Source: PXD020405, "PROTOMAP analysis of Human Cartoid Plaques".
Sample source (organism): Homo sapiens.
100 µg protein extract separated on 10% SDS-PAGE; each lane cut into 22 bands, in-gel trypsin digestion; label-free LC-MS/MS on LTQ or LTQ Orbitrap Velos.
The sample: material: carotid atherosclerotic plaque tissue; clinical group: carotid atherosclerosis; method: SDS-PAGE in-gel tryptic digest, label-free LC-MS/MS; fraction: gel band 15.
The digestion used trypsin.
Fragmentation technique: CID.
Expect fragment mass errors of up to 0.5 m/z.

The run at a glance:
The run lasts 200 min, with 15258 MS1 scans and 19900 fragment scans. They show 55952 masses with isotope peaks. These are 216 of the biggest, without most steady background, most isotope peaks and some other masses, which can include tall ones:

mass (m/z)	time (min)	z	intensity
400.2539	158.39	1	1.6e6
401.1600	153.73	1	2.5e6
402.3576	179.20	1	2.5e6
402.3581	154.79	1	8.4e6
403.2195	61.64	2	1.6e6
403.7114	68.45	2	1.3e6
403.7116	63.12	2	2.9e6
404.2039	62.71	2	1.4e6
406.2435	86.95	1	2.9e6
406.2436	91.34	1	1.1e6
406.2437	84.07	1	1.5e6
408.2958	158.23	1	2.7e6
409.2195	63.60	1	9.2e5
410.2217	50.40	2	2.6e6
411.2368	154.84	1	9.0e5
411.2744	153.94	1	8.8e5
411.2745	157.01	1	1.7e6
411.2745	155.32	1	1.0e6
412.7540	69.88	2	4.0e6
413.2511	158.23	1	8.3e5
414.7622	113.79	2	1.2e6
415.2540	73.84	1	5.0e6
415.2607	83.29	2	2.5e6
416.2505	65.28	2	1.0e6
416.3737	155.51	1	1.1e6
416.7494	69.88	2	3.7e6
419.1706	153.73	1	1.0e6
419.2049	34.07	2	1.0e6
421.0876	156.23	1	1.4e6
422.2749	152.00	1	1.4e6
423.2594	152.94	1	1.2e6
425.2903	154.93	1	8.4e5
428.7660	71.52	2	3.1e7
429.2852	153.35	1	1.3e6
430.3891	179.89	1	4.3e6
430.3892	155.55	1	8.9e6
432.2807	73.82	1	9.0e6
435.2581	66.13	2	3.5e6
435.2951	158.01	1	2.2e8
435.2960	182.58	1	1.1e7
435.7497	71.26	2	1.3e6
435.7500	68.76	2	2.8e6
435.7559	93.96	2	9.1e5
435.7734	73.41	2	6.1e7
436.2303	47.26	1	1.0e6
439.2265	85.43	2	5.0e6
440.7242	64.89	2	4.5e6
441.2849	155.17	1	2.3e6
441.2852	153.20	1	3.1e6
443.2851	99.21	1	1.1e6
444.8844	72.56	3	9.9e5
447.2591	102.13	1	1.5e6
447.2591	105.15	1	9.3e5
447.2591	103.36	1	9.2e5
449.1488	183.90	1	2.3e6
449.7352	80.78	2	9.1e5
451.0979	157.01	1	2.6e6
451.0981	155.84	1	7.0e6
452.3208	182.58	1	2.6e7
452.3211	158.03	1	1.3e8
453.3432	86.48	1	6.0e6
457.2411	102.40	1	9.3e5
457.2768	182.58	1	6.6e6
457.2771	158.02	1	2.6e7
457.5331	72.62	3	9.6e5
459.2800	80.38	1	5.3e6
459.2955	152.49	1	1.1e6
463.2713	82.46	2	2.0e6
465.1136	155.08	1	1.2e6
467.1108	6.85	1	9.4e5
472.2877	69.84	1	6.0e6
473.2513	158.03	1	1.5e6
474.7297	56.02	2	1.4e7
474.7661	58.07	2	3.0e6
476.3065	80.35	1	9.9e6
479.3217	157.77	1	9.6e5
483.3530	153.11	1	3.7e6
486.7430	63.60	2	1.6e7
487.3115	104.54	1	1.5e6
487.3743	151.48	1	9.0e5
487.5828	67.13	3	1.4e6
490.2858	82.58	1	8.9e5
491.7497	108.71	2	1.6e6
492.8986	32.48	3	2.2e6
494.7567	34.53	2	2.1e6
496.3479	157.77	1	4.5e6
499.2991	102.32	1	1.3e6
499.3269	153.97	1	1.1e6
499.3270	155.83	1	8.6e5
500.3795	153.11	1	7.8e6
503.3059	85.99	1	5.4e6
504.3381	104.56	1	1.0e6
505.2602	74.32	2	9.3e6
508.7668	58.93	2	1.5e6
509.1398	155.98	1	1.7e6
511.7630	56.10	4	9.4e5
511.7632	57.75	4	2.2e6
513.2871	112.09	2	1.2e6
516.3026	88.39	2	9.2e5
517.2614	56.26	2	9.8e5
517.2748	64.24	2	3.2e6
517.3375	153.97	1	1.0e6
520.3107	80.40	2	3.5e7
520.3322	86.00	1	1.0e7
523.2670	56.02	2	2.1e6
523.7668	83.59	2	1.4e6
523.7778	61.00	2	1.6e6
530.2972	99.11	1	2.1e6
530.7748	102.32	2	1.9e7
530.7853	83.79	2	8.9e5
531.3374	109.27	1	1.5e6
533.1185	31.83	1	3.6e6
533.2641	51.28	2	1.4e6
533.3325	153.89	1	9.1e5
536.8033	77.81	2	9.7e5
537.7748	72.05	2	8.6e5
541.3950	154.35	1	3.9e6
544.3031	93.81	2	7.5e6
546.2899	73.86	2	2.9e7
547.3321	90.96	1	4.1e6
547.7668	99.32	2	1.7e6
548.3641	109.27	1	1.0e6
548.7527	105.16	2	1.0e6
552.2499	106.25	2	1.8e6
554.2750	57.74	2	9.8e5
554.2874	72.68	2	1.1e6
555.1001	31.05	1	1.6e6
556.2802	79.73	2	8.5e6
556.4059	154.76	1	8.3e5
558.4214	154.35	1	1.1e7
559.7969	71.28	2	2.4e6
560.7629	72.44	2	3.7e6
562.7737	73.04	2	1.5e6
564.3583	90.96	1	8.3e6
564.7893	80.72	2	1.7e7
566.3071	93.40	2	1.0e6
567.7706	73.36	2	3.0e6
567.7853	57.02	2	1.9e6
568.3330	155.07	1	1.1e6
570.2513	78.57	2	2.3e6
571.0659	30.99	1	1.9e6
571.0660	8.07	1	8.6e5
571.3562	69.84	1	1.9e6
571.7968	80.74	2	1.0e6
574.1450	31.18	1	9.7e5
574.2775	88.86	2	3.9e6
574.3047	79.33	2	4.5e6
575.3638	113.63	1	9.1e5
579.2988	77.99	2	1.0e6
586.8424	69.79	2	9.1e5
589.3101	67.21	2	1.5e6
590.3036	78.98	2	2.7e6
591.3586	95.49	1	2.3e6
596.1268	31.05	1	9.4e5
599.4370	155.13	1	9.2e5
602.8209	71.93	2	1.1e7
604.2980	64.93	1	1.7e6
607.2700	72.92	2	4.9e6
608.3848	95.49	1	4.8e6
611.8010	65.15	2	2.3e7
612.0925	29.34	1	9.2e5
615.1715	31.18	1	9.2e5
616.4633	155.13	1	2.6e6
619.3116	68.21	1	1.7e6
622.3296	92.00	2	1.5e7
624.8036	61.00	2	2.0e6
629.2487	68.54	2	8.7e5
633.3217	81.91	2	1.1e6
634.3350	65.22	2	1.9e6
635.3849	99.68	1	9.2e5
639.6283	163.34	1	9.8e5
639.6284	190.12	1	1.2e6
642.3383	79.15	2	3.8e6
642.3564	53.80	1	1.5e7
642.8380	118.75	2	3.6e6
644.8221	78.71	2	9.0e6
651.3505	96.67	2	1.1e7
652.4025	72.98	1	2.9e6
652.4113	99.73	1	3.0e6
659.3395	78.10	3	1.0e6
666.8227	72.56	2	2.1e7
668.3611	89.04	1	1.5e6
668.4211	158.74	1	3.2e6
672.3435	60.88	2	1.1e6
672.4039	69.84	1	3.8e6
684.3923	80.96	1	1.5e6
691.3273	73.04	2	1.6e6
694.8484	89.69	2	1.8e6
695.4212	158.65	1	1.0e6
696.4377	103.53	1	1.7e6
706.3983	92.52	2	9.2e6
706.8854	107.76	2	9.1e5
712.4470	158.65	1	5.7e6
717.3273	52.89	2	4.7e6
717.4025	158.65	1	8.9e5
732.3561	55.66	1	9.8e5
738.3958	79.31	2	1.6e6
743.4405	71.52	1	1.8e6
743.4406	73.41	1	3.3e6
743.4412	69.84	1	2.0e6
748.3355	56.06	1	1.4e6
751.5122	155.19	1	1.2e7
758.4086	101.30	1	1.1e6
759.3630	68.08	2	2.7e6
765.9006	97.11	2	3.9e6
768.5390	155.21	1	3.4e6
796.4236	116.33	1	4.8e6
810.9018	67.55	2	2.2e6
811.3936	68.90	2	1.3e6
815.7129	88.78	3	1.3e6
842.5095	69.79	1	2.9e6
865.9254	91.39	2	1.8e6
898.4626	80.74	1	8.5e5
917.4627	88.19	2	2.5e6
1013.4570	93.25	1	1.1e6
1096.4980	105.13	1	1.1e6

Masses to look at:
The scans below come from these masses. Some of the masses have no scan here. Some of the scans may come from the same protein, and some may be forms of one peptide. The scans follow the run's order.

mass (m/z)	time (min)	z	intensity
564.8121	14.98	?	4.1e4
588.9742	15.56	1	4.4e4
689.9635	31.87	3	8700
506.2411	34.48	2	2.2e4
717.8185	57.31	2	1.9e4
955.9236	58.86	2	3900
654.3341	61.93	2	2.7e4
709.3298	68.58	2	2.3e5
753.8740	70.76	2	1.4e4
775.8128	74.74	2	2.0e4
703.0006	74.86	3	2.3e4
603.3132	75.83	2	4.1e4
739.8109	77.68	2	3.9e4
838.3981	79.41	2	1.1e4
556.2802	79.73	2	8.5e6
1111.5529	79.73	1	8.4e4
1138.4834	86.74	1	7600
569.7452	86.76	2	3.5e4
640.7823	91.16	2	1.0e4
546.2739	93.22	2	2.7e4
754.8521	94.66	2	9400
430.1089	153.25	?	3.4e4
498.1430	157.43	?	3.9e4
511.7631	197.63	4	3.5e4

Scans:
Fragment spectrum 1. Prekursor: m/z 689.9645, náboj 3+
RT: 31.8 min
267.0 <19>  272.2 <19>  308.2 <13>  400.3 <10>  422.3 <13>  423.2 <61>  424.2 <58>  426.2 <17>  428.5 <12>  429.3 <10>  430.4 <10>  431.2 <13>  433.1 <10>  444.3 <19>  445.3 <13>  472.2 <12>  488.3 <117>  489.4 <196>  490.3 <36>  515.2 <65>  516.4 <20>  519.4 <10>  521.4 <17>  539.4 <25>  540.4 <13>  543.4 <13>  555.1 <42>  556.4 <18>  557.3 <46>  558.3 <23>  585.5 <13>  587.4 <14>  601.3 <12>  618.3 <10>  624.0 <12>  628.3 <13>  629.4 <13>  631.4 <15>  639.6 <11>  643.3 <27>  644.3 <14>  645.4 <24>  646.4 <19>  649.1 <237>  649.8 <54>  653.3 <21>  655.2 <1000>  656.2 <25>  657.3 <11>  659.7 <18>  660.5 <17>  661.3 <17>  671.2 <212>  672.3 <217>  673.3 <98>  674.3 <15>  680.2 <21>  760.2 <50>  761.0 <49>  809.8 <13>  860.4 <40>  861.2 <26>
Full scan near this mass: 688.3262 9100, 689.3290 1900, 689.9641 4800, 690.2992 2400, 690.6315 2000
Assigned peaks:
488.3 b10(2+)
557.3 y5-H2O
860.4 b9
Peptide candidates:
  MAAGNGNEDDC(cam)WNGKGKSR as its M+1 isotope - toss-up
Source protein: Glypican-4 (GPC4, O75487), if the peptide is right

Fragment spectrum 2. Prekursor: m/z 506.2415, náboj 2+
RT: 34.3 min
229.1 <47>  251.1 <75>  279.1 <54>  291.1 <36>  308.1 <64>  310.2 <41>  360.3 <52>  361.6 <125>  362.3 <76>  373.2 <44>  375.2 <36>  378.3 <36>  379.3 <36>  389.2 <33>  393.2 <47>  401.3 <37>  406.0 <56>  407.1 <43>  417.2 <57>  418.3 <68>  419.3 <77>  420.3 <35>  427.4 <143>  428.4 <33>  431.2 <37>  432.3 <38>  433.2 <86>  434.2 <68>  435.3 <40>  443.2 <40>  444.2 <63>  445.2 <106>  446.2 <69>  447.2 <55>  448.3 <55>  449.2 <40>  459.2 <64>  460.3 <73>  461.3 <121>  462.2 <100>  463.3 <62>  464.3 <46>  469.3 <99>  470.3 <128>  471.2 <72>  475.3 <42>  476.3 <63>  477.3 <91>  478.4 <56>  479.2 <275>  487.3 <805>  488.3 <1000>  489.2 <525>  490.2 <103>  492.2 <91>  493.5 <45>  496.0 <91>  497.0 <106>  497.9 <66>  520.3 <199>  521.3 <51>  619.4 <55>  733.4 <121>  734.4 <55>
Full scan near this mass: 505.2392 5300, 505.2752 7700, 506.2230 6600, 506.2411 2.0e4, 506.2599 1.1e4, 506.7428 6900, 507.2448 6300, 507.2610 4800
Assigned peaks:
520.3 y5
733.4 y7
492.2 b4
419.3 y4
251.1 a2
734.4 y7 M+1
619.4 y6
279.1 b2
521.3 y5 M+1
393.2 b3
401.3 y4-H2O
375.2 b3-H2O
Peptide candidates:
  DYNVTANSK - likely
Source protein: L-lactate dehydrogenase A chain (LDHA, P00338), if the peptide is right

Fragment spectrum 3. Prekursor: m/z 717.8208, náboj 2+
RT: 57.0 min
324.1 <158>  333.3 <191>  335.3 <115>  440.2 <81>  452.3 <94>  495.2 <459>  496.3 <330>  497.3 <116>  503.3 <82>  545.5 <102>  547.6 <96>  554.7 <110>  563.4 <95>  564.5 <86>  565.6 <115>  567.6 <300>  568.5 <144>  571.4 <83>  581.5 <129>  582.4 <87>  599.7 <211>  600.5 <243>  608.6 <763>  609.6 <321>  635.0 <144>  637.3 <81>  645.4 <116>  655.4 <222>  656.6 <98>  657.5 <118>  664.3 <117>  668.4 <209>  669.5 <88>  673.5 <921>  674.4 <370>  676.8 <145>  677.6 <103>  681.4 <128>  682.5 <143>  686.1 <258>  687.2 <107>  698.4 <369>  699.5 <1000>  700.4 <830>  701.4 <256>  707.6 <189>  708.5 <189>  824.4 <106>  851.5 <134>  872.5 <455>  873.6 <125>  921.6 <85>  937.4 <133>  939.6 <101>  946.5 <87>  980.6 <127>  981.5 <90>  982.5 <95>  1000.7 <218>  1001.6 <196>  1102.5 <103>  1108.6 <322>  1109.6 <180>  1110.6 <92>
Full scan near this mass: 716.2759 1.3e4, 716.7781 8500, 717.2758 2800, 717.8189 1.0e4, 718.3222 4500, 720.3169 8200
Assigned peaks:
872.5 y8
496.3 y4
1000.7 y9
668.4 y6
333.3 y3
873.6 y8 M+1
497.3 y4 M+1
1102.5 b10
939.6 b9
563.4 b5
982.5 y9-H2O
669.5 y6 M+1
Peptide candidates:
  FASQ(deam)QGM(ox)TAYGTR - toss-up
  FASQQ(deam)GM(ox)TAYGTR - long shot
The fragments leave the site open.
Source protein: Calponin-1 (CNN1, P51911)

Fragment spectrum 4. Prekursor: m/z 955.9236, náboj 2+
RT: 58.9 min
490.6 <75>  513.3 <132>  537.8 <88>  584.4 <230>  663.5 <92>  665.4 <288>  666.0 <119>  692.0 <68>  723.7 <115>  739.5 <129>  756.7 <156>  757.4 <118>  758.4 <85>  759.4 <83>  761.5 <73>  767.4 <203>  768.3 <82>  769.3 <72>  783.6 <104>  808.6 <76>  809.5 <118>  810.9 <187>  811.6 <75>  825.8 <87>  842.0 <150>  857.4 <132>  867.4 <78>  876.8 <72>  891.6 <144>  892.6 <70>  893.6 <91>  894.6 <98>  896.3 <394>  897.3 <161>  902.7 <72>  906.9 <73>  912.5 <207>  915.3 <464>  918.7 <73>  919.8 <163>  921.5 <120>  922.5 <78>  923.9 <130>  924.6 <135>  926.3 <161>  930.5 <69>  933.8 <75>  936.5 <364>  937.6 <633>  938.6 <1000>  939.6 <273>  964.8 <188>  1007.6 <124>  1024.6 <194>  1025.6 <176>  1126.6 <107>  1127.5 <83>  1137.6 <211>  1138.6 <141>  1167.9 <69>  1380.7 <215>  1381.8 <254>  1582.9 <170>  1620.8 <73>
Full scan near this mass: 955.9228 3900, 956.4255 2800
Assigned peaks:
896.3 y8
1380.7 y12
1137.6 y10
767.4 y7
1024.6 y9
1582.9 y14
897.3 y8 M+1
1138.6 y10 M+1
513.3 b5-H2O
757.4 b7-NH3
1126.6 b10-H2O
1127.5 b10-H2O M+1
768.3 y7 M+1
1620.8 b14
Peptide candidates:
  QTVSDNELQEM(ox)SNQGSK - near certain
Source protein: Clusterin (CLU, P10909)

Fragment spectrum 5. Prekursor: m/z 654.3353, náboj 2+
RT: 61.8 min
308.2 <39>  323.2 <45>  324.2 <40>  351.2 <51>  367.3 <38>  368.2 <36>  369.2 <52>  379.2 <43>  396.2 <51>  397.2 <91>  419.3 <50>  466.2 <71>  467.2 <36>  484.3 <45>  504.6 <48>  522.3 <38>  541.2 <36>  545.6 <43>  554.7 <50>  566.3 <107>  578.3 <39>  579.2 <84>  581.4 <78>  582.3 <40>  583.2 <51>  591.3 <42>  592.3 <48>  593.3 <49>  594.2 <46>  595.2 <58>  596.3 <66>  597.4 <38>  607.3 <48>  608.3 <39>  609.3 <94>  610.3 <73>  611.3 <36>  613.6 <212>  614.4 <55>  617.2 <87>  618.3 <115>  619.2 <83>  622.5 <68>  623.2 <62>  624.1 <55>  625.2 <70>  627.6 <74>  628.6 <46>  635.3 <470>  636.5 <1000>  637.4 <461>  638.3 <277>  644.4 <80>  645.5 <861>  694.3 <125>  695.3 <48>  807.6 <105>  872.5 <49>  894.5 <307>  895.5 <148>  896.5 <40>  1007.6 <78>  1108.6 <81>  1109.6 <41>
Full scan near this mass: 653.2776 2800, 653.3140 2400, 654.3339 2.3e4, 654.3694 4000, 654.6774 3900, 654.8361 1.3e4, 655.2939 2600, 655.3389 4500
Assigned peaks:
645.5 prec-H2O(2+)
894.5 y8
895.5 y8 M+1
694.3 y6
566.3 y5
807.6 y7
397.2 b4-NH3
1108.6 y10
1007.6 y9
614.4 b6
396.2 b4-H2O
419.3 y4
872.5 b8-NH3
695.3 y6 M+1
484.3 b5-NH3
1109.6 y10 M+1
Peptide candidates:
  QATISLQM(ox)GTNK - near certain
Source protein: Calponin-1 (CNN1, P51911)

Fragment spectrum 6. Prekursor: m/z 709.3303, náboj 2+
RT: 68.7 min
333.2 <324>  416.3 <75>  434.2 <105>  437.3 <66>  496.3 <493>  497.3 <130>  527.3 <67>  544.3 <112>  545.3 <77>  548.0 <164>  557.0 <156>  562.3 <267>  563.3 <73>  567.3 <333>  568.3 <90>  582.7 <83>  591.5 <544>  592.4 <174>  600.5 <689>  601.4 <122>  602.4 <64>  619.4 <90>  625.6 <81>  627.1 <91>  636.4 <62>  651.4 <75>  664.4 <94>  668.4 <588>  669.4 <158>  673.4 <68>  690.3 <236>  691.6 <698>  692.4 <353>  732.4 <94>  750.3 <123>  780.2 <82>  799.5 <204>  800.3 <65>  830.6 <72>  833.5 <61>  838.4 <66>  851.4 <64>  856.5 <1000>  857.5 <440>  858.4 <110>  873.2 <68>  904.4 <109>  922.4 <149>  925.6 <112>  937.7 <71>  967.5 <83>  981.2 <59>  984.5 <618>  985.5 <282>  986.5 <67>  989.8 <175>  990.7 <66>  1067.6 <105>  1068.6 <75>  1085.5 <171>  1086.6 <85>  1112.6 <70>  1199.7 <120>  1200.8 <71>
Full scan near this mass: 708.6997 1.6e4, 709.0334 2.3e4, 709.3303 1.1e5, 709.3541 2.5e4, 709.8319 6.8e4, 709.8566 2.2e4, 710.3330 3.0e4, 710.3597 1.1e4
Assigned peaks:
856.5 y8
600.5 y11(2+)
984.5 y9
668.4 y6
496.3 y4
857.5 y8 M+1
567.3 y5
333.2 y3
985.5 y9 M+1
562.3 b5
799.5 y7
1085.5 b10
548.0 y10-H2O(2+)
669.4 y6 M+1
557.0 y10(2+)
922.4 b9
497.3 y4 M+1
750.3 b7
1199.7 y11
544.3 b5-H2O
904.4 b9-H2O
434.2 b4
1067.6 b10-H2O
732.4 b7-H2O
568.3 y5 M+1
619.4 b6
1086.6 b10 M+1
967.5 y9-NH3
651.4 y6-NH3
416.3 b4-H2O
563.3 b5 M+1
1200.8 y11 M+1
1112.6 y10
838.4 y8-H2O
800.3 y7 M+1
851.4 b8
833.5 b8-H2O
Peptide candidates:
  FASQQGMTAYGTR - near certain
Source protein: Calponin-1 (CNN1, P51911)

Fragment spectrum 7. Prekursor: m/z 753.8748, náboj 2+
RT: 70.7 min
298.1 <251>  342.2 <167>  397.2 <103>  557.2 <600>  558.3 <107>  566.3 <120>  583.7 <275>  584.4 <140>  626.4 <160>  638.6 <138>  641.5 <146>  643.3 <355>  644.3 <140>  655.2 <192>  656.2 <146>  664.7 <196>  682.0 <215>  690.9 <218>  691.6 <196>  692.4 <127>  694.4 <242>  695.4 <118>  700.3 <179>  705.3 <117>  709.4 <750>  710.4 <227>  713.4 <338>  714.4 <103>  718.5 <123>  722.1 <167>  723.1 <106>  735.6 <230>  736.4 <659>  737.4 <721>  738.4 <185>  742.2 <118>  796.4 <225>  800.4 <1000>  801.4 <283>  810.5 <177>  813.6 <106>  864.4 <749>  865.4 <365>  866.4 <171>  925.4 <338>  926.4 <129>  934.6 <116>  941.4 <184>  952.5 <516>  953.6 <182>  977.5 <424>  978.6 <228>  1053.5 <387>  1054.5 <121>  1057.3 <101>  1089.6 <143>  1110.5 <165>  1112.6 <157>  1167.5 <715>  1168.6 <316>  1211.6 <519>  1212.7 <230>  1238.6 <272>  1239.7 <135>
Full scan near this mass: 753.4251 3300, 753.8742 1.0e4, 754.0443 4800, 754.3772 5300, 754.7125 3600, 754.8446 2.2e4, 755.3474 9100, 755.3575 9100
Assigned peaks:
864.4 y8
977.5 y9
865.4 y8 M+1
643.3 b6
694.4 y6
978.6 y9 M+1
796.4 b8-NH3
941.4 b9
700.3 b7
626.4 b6-NH3
644.3 b6 M+1
718.5 y13(2+)
566.3 y5
695.4 y6 M+1
813.6 b8
Peptide candidates:
  AGQC(pam)VIGLQM(ox)GTNK - long shot
Source protein: Calponin-2 (CNN2, Q99439), if the peptide is right

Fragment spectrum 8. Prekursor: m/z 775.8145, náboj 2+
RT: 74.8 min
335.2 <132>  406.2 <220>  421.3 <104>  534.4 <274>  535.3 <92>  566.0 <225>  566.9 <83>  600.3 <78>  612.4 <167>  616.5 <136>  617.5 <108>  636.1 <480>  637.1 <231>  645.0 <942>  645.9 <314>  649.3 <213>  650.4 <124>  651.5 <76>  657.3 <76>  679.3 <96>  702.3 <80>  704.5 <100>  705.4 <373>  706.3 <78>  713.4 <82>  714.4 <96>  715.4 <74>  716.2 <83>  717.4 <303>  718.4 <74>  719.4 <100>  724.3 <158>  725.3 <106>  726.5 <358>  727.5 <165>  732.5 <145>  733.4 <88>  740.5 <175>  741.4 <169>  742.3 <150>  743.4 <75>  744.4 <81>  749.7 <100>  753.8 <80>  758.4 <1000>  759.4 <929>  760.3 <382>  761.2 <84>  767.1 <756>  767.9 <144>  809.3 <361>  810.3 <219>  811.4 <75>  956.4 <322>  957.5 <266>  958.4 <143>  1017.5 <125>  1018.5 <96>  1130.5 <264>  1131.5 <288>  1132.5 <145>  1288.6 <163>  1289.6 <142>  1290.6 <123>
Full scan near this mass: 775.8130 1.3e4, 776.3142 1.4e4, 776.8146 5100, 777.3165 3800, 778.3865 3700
Assigned peaks:
645.0 y10(2+)
767.1 prec-H2O(2+)
809.3 y6
726.5 y11(2+)
956.4 y7
534.4 y4
1130.5 y8
566.0 y8(2+)
406.2 y3
810.3 y6 M+1
649.3 y5
1288.6 y10
724.3 b6-H2O
1289.6 y10 M+1
616.5 y9(2+)
335.2 y2
1017.5 b8
421.3 b4
1018.5 b8 M+1
714.4 a6
535.3 y4 M+1
Peptide candidates:
  VYGTC(pam)FC(cam)DQAC(cam)R - very likely
Source protein: Somatomedin-B and thrombospondin type-1 domain-containing protein (SBSPON, Q8IVN8)

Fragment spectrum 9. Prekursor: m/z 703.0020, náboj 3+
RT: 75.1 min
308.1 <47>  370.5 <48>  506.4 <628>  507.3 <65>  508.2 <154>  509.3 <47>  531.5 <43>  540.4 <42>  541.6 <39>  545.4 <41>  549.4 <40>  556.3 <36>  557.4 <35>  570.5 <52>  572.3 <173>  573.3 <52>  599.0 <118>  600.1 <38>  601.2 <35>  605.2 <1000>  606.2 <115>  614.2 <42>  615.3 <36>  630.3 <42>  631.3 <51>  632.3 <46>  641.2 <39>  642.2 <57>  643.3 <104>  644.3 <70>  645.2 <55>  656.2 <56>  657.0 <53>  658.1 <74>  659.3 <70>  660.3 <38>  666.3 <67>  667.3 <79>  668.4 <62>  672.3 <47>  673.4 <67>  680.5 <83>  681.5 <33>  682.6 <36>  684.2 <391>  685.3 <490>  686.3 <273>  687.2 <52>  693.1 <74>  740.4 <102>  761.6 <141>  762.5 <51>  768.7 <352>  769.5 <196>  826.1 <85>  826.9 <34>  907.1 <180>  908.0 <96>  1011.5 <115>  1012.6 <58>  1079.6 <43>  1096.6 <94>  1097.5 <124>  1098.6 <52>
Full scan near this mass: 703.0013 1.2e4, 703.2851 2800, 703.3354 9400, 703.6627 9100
Assigned peaks:
506.4 y8(2+)
684.2 b13(2+)
768.7 y14(2+)
572.3 b5
599.0 y11(2+)
1011.5 y8
643.3 y5
740.4 y6
1096.6 b11
1012.6 y8 M+1
570.5 y10(2+)
573.3 b5 M+1
Peptide candidates:
  SVQQEPQNGGAPC(pam)PPLEER - toss-up
Source protein: Somatomedin-B and thrombospondin type-1 domain-containing protein (SBSPON, Q8IVN8), if the peptide is right

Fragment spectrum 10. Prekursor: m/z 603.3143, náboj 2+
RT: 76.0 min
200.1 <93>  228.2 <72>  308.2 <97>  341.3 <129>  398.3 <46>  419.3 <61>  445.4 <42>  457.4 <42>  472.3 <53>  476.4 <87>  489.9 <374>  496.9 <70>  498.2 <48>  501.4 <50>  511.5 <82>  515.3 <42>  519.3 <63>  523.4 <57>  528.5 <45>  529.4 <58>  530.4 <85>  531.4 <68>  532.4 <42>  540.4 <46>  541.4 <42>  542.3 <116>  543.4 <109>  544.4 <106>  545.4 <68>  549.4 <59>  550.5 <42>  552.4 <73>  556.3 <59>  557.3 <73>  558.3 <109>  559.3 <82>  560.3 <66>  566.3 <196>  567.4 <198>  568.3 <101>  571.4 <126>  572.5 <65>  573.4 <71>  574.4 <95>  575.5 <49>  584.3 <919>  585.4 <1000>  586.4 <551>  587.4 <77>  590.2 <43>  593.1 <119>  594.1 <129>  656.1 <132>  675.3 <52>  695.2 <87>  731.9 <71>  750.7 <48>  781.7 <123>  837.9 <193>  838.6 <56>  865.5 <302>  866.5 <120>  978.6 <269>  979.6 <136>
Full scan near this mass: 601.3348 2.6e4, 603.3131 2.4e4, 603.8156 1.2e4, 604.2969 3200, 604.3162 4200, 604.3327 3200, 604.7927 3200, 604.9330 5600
Assigned peaks:
489.9 y9(2+)
865.5 y8
978.6 y9
566.3 y5
979.6 y9 M+1
341.3 b3
866.5 y8 M+1
200.1 a2
695.2 y6
511.5 b5
228.2 b2
419.3 y4
549.4 y5-NH3
398.3 b4
Peptide candidates:
  NIIGLQ(deam)M(ox)GTNK - likely
  NIIGLQM(ox)GTN(deam)K - long shot
The fragments leave the site open.
Source protein: Calponin-1 (CNN1, P51911)

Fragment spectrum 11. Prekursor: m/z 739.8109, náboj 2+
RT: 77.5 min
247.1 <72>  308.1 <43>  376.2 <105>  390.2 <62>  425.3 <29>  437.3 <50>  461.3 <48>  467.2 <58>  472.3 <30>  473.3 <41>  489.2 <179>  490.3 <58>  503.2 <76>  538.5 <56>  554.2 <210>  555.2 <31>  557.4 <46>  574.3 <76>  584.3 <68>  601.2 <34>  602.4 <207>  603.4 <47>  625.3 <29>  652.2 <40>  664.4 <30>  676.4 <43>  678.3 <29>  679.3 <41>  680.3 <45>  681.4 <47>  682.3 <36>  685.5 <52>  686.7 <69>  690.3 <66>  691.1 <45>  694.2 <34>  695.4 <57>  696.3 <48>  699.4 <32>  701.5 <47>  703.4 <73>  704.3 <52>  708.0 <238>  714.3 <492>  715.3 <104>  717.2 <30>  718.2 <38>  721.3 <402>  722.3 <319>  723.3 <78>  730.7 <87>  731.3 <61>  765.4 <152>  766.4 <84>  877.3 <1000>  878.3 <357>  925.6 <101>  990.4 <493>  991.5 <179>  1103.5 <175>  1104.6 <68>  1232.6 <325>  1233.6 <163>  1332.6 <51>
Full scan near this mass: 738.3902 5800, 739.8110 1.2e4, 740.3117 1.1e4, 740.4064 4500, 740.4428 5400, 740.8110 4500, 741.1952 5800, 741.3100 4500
Assigned peaks:
877.3 y6
990.4 y7
714.3 y5
878.3 y6 M+1
1232.6 y9
554.2 y4
602.4 b5
489.2 b4
991.5 y7 M+1
1103.5 y8
1233.6 y9 M+1
765.4 b6
376.2 b3
715.3 y5 M+1
925.6 b7
730.7 prec-H2O(2+)
766.4 b6 M+1
247.1 b2
584.3 b5-H2O
1104.6 y8 M+1
690.3 y10(2+)
467.2 y3
490.3 b4 M+1
1332.6 b10
461.3 a4
603.4 b5 M+1
555.2 y4 M+1
472.3 b4-NH3
Peptide candidates:
  VM(ox)ELLYC(cam)SC(cam)C(cam)K - near certain
Source protein: Interleukin-34 (IL34, Q6ZMJ4)

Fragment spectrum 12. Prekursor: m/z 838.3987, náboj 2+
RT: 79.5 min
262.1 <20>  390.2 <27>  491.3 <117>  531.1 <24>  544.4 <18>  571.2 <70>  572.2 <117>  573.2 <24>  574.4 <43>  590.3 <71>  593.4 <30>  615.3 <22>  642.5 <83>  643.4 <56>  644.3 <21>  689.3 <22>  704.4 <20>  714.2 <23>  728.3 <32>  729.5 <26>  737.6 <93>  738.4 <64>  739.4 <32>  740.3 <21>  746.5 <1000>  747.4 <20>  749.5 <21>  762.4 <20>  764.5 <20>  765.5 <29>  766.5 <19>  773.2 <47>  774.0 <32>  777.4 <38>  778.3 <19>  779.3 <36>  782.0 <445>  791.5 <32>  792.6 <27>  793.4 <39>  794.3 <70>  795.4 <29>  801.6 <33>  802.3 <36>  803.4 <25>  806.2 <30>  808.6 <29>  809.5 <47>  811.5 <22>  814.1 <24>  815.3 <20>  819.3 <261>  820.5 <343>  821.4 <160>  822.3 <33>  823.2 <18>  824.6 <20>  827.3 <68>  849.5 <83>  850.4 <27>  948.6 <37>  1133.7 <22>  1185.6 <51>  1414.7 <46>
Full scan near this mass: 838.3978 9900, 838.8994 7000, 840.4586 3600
Assigned peaks:
746.5 y14(2+)
782.0 y15(2+)
572.2 a6
491.3 y5
737.6 y14-H2O(2+)
849.5 y8
590.3 y6
827.3 b8
1185.6 b11
809.5 b8-H2O
1414.7 b14
948.6 y9
728.3 b7
850.4 y8 M+1
390.2 y4
689.3 y7
1133.7 y11
262.1 y2
Peptide candidates:
  (ac)-AAPM(ox)NGQVC(cam)VVTGASR - near certain
Source protein: Dehydrogenase/reductase SDR family member 1 (DHRS1, Q96LJ7)

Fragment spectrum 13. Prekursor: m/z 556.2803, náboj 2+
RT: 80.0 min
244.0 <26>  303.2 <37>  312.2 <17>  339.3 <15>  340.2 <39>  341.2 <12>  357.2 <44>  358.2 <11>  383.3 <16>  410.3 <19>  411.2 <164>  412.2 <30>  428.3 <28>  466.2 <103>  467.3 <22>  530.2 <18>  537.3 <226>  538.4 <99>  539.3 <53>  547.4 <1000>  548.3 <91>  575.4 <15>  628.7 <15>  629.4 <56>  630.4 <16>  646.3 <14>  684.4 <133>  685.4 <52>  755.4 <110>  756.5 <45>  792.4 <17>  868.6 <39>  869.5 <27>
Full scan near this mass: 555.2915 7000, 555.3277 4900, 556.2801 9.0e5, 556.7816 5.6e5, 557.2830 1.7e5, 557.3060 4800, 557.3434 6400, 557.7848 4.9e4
Assigned peaks:
547.4 prec-H2O(2+)
537.3 y4
411.2 b4-NH3
684.4 y5
755.4 y6
466.2 y3
538.4 y4 M+1
629.4 b6-NH3
685.4 y5 M+1
756.5 y6 M+1
357.2 b3
340.2 b3-NH3
868.6 y7
303.2 y2
412.2 b4-NH3 M+1
428.3 b4
869.5 y7 M+1
244.0 b2
467.3 y3 M+1
630.4 b6-NH3 M+1
646.3 b6
358.2 b3 M+1
Peptide candidates:
  QDIAFAYQR - near certain
Source protein: Annexin A2 (ANXA2, P07355)

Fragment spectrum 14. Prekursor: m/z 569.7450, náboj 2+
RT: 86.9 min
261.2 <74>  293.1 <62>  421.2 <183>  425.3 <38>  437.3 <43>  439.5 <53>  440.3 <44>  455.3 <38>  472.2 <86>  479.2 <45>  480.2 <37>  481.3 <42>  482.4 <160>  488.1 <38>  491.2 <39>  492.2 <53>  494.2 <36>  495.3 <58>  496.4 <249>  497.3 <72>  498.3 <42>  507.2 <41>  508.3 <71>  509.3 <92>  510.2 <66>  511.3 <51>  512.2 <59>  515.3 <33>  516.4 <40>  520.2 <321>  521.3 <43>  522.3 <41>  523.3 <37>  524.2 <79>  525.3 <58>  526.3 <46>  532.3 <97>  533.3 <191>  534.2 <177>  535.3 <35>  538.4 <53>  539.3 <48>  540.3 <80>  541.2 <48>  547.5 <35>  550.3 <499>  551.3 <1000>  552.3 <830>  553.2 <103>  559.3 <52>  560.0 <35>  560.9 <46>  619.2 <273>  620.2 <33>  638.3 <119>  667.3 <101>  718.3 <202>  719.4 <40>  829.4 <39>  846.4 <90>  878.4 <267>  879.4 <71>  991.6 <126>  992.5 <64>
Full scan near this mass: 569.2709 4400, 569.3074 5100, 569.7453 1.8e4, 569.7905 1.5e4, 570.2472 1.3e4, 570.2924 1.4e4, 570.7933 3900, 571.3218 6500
Assigned peaks:
520.2 y4
619.2 b5
878.4 y7-NH3
718.3 b6
421.2 y3
667.3 y5
846.4 b7
472.2 b4
879.4 y7-NH3 M+1
293.1 y2
521.3 y4 M+1
719.4 b6 M+1
829.4 b7-NH3
455.3 b4-NH3
620.2 b5 M+1
Peptide candidates:
  DQDLFVQNC(cam) - near certain
Source protein: Microfibril-associated glycoprotein 4 (MFAP4, P55083)

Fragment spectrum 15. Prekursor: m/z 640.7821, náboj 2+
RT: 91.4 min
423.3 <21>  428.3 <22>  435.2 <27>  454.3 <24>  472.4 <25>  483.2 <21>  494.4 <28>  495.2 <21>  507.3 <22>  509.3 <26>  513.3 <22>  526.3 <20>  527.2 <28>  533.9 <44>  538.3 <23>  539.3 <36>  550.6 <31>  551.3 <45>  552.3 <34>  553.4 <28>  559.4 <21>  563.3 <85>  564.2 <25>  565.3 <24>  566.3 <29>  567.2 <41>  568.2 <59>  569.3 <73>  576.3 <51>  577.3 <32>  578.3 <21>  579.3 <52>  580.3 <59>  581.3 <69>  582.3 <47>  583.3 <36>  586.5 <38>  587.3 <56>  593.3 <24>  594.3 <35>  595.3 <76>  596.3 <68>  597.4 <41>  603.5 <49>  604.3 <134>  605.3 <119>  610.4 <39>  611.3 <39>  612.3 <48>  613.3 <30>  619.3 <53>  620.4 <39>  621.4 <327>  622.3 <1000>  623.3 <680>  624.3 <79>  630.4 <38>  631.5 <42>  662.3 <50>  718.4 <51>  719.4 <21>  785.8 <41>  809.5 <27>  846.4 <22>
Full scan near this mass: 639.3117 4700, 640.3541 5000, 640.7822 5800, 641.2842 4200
Relative to scan 14, this peptide measures about 142.07 Da heavier. Shared peaks include scan 14's b5, b6 and b7. Moved by the same mass: scan 14's y2 to 435.2 (y4 here), y3 to 563.3 (y5 here), y4 to 662.3 (y6 here).
Assigned peaks:
563.3 y5
619.3 b5
718.4 b6
662.3 y6
435.2 y4
564.2 y5 M+1
454.3 b4-H2O
846.4 b7
719.4 b6 M+1
Peptide candidates:
  DQDLFVQNC(cam)AA - toss-up
Source protein: Microfibril-associated glycoprotein 4 (MFAP4, P55083), if the peptide is right

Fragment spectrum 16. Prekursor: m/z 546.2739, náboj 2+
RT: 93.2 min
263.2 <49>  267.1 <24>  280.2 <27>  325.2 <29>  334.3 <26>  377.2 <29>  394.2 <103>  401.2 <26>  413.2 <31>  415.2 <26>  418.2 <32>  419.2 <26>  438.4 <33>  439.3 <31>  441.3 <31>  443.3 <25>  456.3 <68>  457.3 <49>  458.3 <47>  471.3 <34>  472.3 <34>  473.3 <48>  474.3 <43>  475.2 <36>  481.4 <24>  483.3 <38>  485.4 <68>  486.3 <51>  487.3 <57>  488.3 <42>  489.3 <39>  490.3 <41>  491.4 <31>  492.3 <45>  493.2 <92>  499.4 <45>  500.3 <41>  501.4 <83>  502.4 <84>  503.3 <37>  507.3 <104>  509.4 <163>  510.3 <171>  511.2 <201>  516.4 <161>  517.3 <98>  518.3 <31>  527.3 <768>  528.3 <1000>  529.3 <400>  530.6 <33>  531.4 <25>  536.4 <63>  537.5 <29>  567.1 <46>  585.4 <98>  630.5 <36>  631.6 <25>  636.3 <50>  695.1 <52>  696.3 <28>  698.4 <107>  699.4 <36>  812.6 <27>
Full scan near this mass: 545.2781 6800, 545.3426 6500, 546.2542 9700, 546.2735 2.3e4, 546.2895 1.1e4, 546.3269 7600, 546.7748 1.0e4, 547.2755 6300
Assigned peaks:
698.4 b6
507.3 y4
394.2 y3
585.4 b5
456.3 b4
636.3 y5
490.3 y4-NH3
699.4 b6 M+1
377.2 y3-NH3
325.2 b3-H2O
812.6 b7
280.2 y2
Peptide candidates:
  QTLLELNNM(ox) - toss-up
Source protein: Isoform 3 of Tropomyosin alpha-1 chain (TPM1, P09493-3) (or a close relative), if the peptide is right

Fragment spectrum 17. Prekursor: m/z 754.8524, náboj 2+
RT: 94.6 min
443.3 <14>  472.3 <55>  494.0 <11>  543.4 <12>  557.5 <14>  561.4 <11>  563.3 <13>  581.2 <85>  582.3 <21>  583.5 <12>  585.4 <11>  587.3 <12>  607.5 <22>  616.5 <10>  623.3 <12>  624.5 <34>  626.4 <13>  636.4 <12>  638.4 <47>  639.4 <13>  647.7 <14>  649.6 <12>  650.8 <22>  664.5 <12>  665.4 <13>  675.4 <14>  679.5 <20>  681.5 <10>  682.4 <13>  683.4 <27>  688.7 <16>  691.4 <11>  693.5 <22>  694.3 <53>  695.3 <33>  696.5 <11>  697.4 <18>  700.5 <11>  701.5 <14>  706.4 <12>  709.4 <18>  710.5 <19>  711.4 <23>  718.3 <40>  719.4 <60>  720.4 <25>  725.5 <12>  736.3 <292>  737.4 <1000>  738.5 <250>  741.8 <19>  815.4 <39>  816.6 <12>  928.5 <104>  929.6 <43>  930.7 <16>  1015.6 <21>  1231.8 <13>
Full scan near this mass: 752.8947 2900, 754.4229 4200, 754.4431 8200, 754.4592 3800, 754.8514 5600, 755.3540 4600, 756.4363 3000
Assigned peaks:
928.5 b8
581.2 y6
694.3 y7
929.6 b8 M+1
815.4 b7
1015.6 b9
582.3 y6 M+1
816.6 b7 M+1
Peptide candidates:
  TDLEKDIISDTSGD - likely
Source protein: Annexin A2 (ANXA2, P07355) (or a close relative), if the peptide is right

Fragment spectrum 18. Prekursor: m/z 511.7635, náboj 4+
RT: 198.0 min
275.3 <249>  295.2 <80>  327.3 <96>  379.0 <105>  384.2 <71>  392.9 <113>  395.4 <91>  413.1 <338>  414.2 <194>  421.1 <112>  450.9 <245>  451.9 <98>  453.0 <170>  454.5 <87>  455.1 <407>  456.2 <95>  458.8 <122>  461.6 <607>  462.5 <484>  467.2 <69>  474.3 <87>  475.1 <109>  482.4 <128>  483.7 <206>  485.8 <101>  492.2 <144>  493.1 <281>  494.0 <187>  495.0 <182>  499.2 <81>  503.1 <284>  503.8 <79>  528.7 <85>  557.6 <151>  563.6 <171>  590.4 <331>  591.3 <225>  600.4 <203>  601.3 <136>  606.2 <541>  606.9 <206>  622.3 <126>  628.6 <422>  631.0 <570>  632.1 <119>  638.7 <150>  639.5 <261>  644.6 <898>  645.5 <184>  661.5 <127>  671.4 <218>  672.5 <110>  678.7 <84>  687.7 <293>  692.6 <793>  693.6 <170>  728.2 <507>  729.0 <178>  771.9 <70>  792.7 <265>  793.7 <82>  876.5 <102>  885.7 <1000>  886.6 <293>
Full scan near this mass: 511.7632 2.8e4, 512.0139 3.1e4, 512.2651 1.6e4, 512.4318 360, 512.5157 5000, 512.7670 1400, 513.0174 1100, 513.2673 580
Assigned peaks: no ion series assigned
Peptide candidates: none found

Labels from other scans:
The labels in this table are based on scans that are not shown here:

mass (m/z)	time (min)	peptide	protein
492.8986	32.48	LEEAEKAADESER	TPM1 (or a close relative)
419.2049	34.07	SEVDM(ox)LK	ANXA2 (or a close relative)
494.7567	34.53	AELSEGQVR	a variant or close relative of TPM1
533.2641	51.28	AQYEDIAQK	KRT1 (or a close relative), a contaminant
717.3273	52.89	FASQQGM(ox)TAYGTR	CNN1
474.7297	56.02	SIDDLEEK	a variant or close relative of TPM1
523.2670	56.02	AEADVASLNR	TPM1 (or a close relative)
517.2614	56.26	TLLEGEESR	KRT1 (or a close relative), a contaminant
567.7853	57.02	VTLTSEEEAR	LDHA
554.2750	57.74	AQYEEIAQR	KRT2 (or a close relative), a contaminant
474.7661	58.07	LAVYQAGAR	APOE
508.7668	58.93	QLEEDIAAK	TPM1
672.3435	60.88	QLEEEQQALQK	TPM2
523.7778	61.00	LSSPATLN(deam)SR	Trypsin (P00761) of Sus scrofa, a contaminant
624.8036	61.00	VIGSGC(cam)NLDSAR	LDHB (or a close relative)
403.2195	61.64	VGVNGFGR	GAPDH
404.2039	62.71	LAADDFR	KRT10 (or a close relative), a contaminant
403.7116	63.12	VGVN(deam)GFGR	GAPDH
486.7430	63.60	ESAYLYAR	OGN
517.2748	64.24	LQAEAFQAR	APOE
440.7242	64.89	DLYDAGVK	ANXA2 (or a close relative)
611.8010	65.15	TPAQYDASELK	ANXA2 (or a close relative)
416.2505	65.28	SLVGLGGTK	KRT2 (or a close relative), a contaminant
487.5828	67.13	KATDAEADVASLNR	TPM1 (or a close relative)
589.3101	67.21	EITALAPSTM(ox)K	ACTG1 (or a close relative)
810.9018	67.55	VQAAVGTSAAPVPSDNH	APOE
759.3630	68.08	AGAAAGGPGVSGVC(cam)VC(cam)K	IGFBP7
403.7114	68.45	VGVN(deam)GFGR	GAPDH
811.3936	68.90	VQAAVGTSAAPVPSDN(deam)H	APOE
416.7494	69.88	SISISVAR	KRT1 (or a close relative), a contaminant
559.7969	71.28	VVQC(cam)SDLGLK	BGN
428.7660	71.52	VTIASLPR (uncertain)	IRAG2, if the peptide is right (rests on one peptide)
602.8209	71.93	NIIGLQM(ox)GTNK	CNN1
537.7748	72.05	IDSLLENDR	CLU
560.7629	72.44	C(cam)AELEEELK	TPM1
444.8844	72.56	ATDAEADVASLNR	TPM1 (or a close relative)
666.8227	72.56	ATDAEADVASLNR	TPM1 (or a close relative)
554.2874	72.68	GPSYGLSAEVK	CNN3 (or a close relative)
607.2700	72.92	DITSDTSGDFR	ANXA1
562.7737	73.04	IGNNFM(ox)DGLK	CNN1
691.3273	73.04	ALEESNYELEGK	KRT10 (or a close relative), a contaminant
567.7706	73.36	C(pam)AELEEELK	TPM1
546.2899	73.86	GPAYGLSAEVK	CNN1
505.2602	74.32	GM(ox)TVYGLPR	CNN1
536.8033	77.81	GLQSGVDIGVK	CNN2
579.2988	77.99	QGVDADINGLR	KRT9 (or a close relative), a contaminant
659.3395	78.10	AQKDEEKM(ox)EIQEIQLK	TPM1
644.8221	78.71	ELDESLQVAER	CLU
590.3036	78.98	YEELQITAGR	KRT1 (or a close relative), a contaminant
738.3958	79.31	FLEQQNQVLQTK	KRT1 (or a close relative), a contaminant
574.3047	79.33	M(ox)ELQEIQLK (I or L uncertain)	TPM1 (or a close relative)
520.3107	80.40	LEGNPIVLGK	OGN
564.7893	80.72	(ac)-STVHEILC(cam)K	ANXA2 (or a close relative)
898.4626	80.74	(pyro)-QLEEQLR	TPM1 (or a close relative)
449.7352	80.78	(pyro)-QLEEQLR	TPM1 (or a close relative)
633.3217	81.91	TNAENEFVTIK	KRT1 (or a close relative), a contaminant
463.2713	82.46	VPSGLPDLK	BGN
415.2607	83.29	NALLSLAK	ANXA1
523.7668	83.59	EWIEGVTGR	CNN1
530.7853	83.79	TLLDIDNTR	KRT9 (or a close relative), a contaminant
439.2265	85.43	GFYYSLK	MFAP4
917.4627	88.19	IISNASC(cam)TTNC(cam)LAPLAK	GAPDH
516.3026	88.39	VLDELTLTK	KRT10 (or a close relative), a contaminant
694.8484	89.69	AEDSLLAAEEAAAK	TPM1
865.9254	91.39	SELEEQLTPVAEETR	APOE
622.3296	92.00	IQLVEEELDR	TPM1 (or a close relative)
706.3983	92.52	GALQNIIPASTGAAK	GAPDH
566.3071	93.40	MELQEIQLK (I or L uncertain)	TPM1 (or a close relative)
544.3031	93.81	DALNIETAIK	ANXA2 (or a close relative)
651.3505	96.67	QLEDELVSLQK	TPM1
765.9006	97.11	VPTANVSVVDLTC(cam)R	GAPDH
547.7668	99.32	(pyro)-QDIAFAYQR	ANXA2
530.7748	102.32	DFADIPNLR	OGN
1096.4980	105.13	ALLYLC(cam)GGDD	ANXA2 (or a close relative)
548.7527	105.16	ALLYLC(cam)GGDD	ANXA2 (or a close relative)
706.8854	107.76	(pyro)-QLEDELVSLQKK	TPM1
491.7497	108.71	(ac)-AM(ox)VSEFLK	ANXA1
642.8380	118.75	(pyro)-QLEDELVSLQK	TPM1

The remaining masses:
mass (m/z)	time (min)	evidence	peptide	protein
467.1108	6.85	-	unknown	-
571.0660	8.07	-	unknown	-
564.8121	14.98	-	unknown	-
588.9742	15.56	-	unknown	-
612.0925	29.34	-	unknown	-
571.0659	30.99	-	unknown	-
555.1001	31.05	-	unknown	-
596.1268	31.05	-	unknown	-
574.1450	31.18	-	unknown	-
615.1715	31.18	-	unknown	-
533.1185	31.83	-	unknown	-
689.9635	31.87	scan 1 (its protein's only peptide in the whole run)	MAAGNGNEDDC(cam)WNGKGKSR as its M+1 isotope (uncertain)	GPC4, if the peptide is right (rests on one peptide)
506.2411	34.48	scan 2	DYNVTANSK (uncertain)	LDHA, if the peptide is right
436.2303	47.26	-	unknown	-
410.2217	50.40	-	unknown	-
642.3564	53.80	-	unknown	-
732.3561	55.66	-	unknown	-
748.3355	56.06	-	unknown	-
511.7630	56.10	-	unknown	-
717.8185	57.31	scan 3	FASQ(deam)QGM(ox)TAYGTR (site uncertain)	CNN1
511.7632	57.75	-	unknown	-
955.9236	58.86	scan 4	QTVSDNELQEM(ox)SNQGSK	CLU
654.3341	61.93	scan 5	QATISLQM(ox)GTNK	CNN1
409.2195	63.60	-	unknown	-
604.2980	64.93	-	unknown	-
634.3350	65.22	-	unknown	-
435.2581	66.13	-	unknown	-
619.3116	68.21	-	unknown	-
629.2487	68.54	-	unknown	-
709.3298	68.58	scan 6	FASQQGMTAYGTR	CNN1
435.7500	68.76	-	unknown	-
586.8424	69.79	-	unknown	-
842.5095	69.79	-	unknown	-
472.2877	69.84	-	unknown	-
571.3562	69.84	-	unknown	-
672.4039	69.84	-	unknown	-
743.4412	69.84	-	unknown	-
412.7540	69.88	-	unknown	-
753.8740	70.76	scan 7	AGQC(pam)VIGLQM(ox)GTNK (only a guess)	CNN2, if the peptide is right
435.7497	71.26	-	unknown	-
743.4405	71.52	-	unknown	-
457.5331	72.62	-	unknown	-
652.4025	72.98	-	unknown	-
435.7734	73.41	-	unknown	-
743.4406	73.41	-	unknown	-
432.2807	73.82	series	likely an ethoxylated polymer, one of a series with steps of C2H4O	-
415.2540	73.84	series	likely an ethoxylated polymer, one of a series with steps of C2H4O	-
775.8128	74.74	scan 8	VYGTC(pam)FC(cam)DQAC(cam)R	SBSPON
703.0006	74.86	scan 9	SVQQEPQNGGAPC(pam)PPLEER (only a guess)	SBSPON, if the peptide is right
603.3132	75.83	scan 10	NIIGLQ(deam)M(ox)GTNK (site uncertain)	CNN1
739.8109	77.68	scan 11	VM(ox)ELLYC(cam)SC(cam)C(cam)K	IL34
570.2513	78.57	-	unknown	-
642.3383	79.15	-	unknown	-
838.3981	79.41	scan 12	(ac)-AAPM(ox)NGQVC(cam)VVTGASR	DHRS1
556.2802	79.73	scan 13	QDIAFAYQR	ANXA2
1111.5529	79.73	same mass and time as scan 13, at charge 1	QDIAFAYQR	ANXA2
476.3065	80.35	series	likely an ethoxylated polymer, one of a series with steps of C2H4O	-
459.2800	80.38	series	likely an ethoxylated polymer, one of a series with steps of C2H4O	-
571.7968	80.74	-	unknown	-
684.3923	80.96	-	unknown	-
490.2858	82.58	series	likely an ethoxylated polymer, one of a series with steps of C2H4O	-
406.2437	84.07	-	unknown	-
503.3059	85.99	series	likely an ethoxylated polymer, one of a series with steps of C2H4O	-
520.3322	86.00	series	likely an ethoxylated polymer, one of a series with steps of C2H4O	-
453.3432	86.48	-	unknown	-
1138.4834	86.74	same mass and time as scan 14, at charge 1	DQDLFVQNC(cam)	MFAP4
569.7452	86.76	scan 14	DQDLFVQNC(cam)	MFAP4
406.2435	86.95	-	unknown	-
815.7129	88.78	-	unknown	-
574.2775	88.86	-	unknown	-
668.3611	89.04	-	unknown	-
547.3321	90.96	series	likely an ethoxylated polymer, one of a series with steps of C2H4O	-
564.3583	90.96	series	likely an ethoxylated polymer, one of a series with steps of C2H4O	-
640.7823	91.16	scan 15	DQDLFVQNC(cam)AA (uncertain)	MFAP4, if the peptide is right
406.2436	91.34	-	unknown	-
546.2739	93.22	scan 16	QTLLELNNM(ox) (uncertain)	TPM1 (or a close relative), if the peptide is right
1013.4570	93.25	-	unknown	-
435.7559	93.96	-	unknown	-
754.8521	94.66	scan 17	TDLEKDIISDTSGD (uncertain)	ANXA2 (or a close relative), if the peptide is right
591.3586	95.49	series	likely an ethoxylated polymer, one of a series with steps of C2H4O	-
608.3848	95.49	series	likely an ethoxylated polymer, one of a series with steps of C2H4O	-
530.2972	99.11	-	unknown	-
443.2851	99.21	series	likely an ethoxylated polymer, one of a series with steps of C2H4O	-
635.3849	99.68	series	likely an ethoxylated polymer, one of a series with steps of C2H4O	-
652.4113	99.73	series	likely an ethoxylated polymer, one of a series with steps of C2H4O	-
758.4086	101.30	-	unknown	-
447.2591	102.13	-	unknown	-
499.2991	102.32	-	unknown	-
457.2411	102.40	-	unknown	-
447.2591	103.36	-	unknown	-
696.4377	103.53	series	likely an ethoxylated polymer, one of a series with steps of C2H4O	-
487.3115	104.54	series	likely an ethoxylated polymer, one of a series with steps of C2H4O	-
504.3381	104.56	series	likely an ethoxylated polymer, one of a series with steps of C2H4O	-
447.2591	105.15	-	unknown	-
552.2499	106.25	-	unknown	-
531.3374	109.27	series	likely an ethoxylated polymer, one of a series with steps of C2H4O	-
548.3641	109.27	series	likely an ethoxylated polymer, one of a series with steps of C2H4O	-
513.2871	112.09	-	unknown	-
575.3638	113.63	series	likely an ethoxylated polymer, one of a series with steps of C2H4O	-
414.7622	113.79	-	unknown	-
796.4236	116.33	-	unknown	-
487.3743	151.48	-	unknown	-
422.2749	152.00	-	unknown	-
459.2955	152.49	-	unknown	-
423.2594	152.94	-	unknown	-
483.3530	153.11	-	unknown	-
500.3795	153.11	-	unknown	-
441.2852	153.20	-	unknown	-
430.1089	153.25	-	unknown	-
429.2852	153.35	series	likely an ethoxylated polymer, one of a series with steps of C2H4O	-
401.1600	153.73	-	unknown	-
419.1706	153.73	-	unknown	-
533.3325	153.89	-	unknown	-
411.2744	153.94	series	likely an ethoxylated polymer, one of a series with steps of C2H4O	-
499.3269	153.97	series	likely an ethoxylated polymer, one of a series with steps of C2H4O	-
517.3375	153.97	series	likely an ethoxylated polymer, one of a series with steps of C2H4O	-
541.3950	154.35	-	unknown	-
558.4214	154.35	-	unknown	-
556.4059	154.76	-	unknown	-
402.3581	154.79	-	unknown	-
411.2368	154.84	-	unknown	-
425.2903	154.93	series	likely an ethoxylated polymer, one of a series with steps of C2H4O	-
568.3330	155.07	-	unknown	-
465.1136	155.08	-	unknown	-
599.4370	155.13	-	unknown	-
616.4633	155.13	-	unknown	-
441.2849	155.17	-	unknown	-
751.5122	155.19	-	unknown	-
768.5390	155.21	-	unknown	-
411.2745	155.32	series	likely an ethoxylated polymer, one of a series with steps of C2H4O	-
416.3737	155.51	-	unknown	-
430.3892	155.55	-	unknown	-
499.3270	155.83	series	likely an ethoxylated polymer, one of a series with steps of C2H4O	-
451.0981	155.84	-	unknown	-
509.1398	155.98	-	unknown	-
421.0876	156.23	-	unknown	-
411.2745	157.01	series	likely an ethoxylated polymer, one of a series with steps of C2H4O	-
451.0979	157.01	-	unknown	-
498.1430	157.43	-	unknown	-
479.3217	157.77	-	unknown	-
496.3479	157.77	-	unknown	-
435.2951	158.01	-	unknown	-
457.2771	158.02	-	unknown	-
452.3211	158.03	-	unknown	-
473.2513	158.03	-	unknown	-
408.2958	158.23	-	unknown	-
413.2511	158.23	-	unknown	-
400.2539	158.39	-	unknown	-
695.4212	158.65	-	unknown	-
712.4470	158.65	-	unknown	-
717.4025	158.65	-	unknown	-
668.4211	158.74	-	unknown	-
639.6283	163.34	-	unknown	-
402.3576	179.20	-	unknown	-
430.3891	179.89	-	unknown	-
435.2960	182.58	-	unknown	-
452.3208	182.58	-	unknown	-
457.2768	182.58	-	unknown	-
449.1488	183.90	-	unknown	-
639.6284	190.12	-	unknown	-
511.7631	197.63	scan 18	unknown	-

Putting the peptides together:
- Scans 3, 5, 6 and 10: 3 peptides of Calponin-1 (CNN1, P51911). These scans cover residues 162-185 and 201-212 of its 297 residues.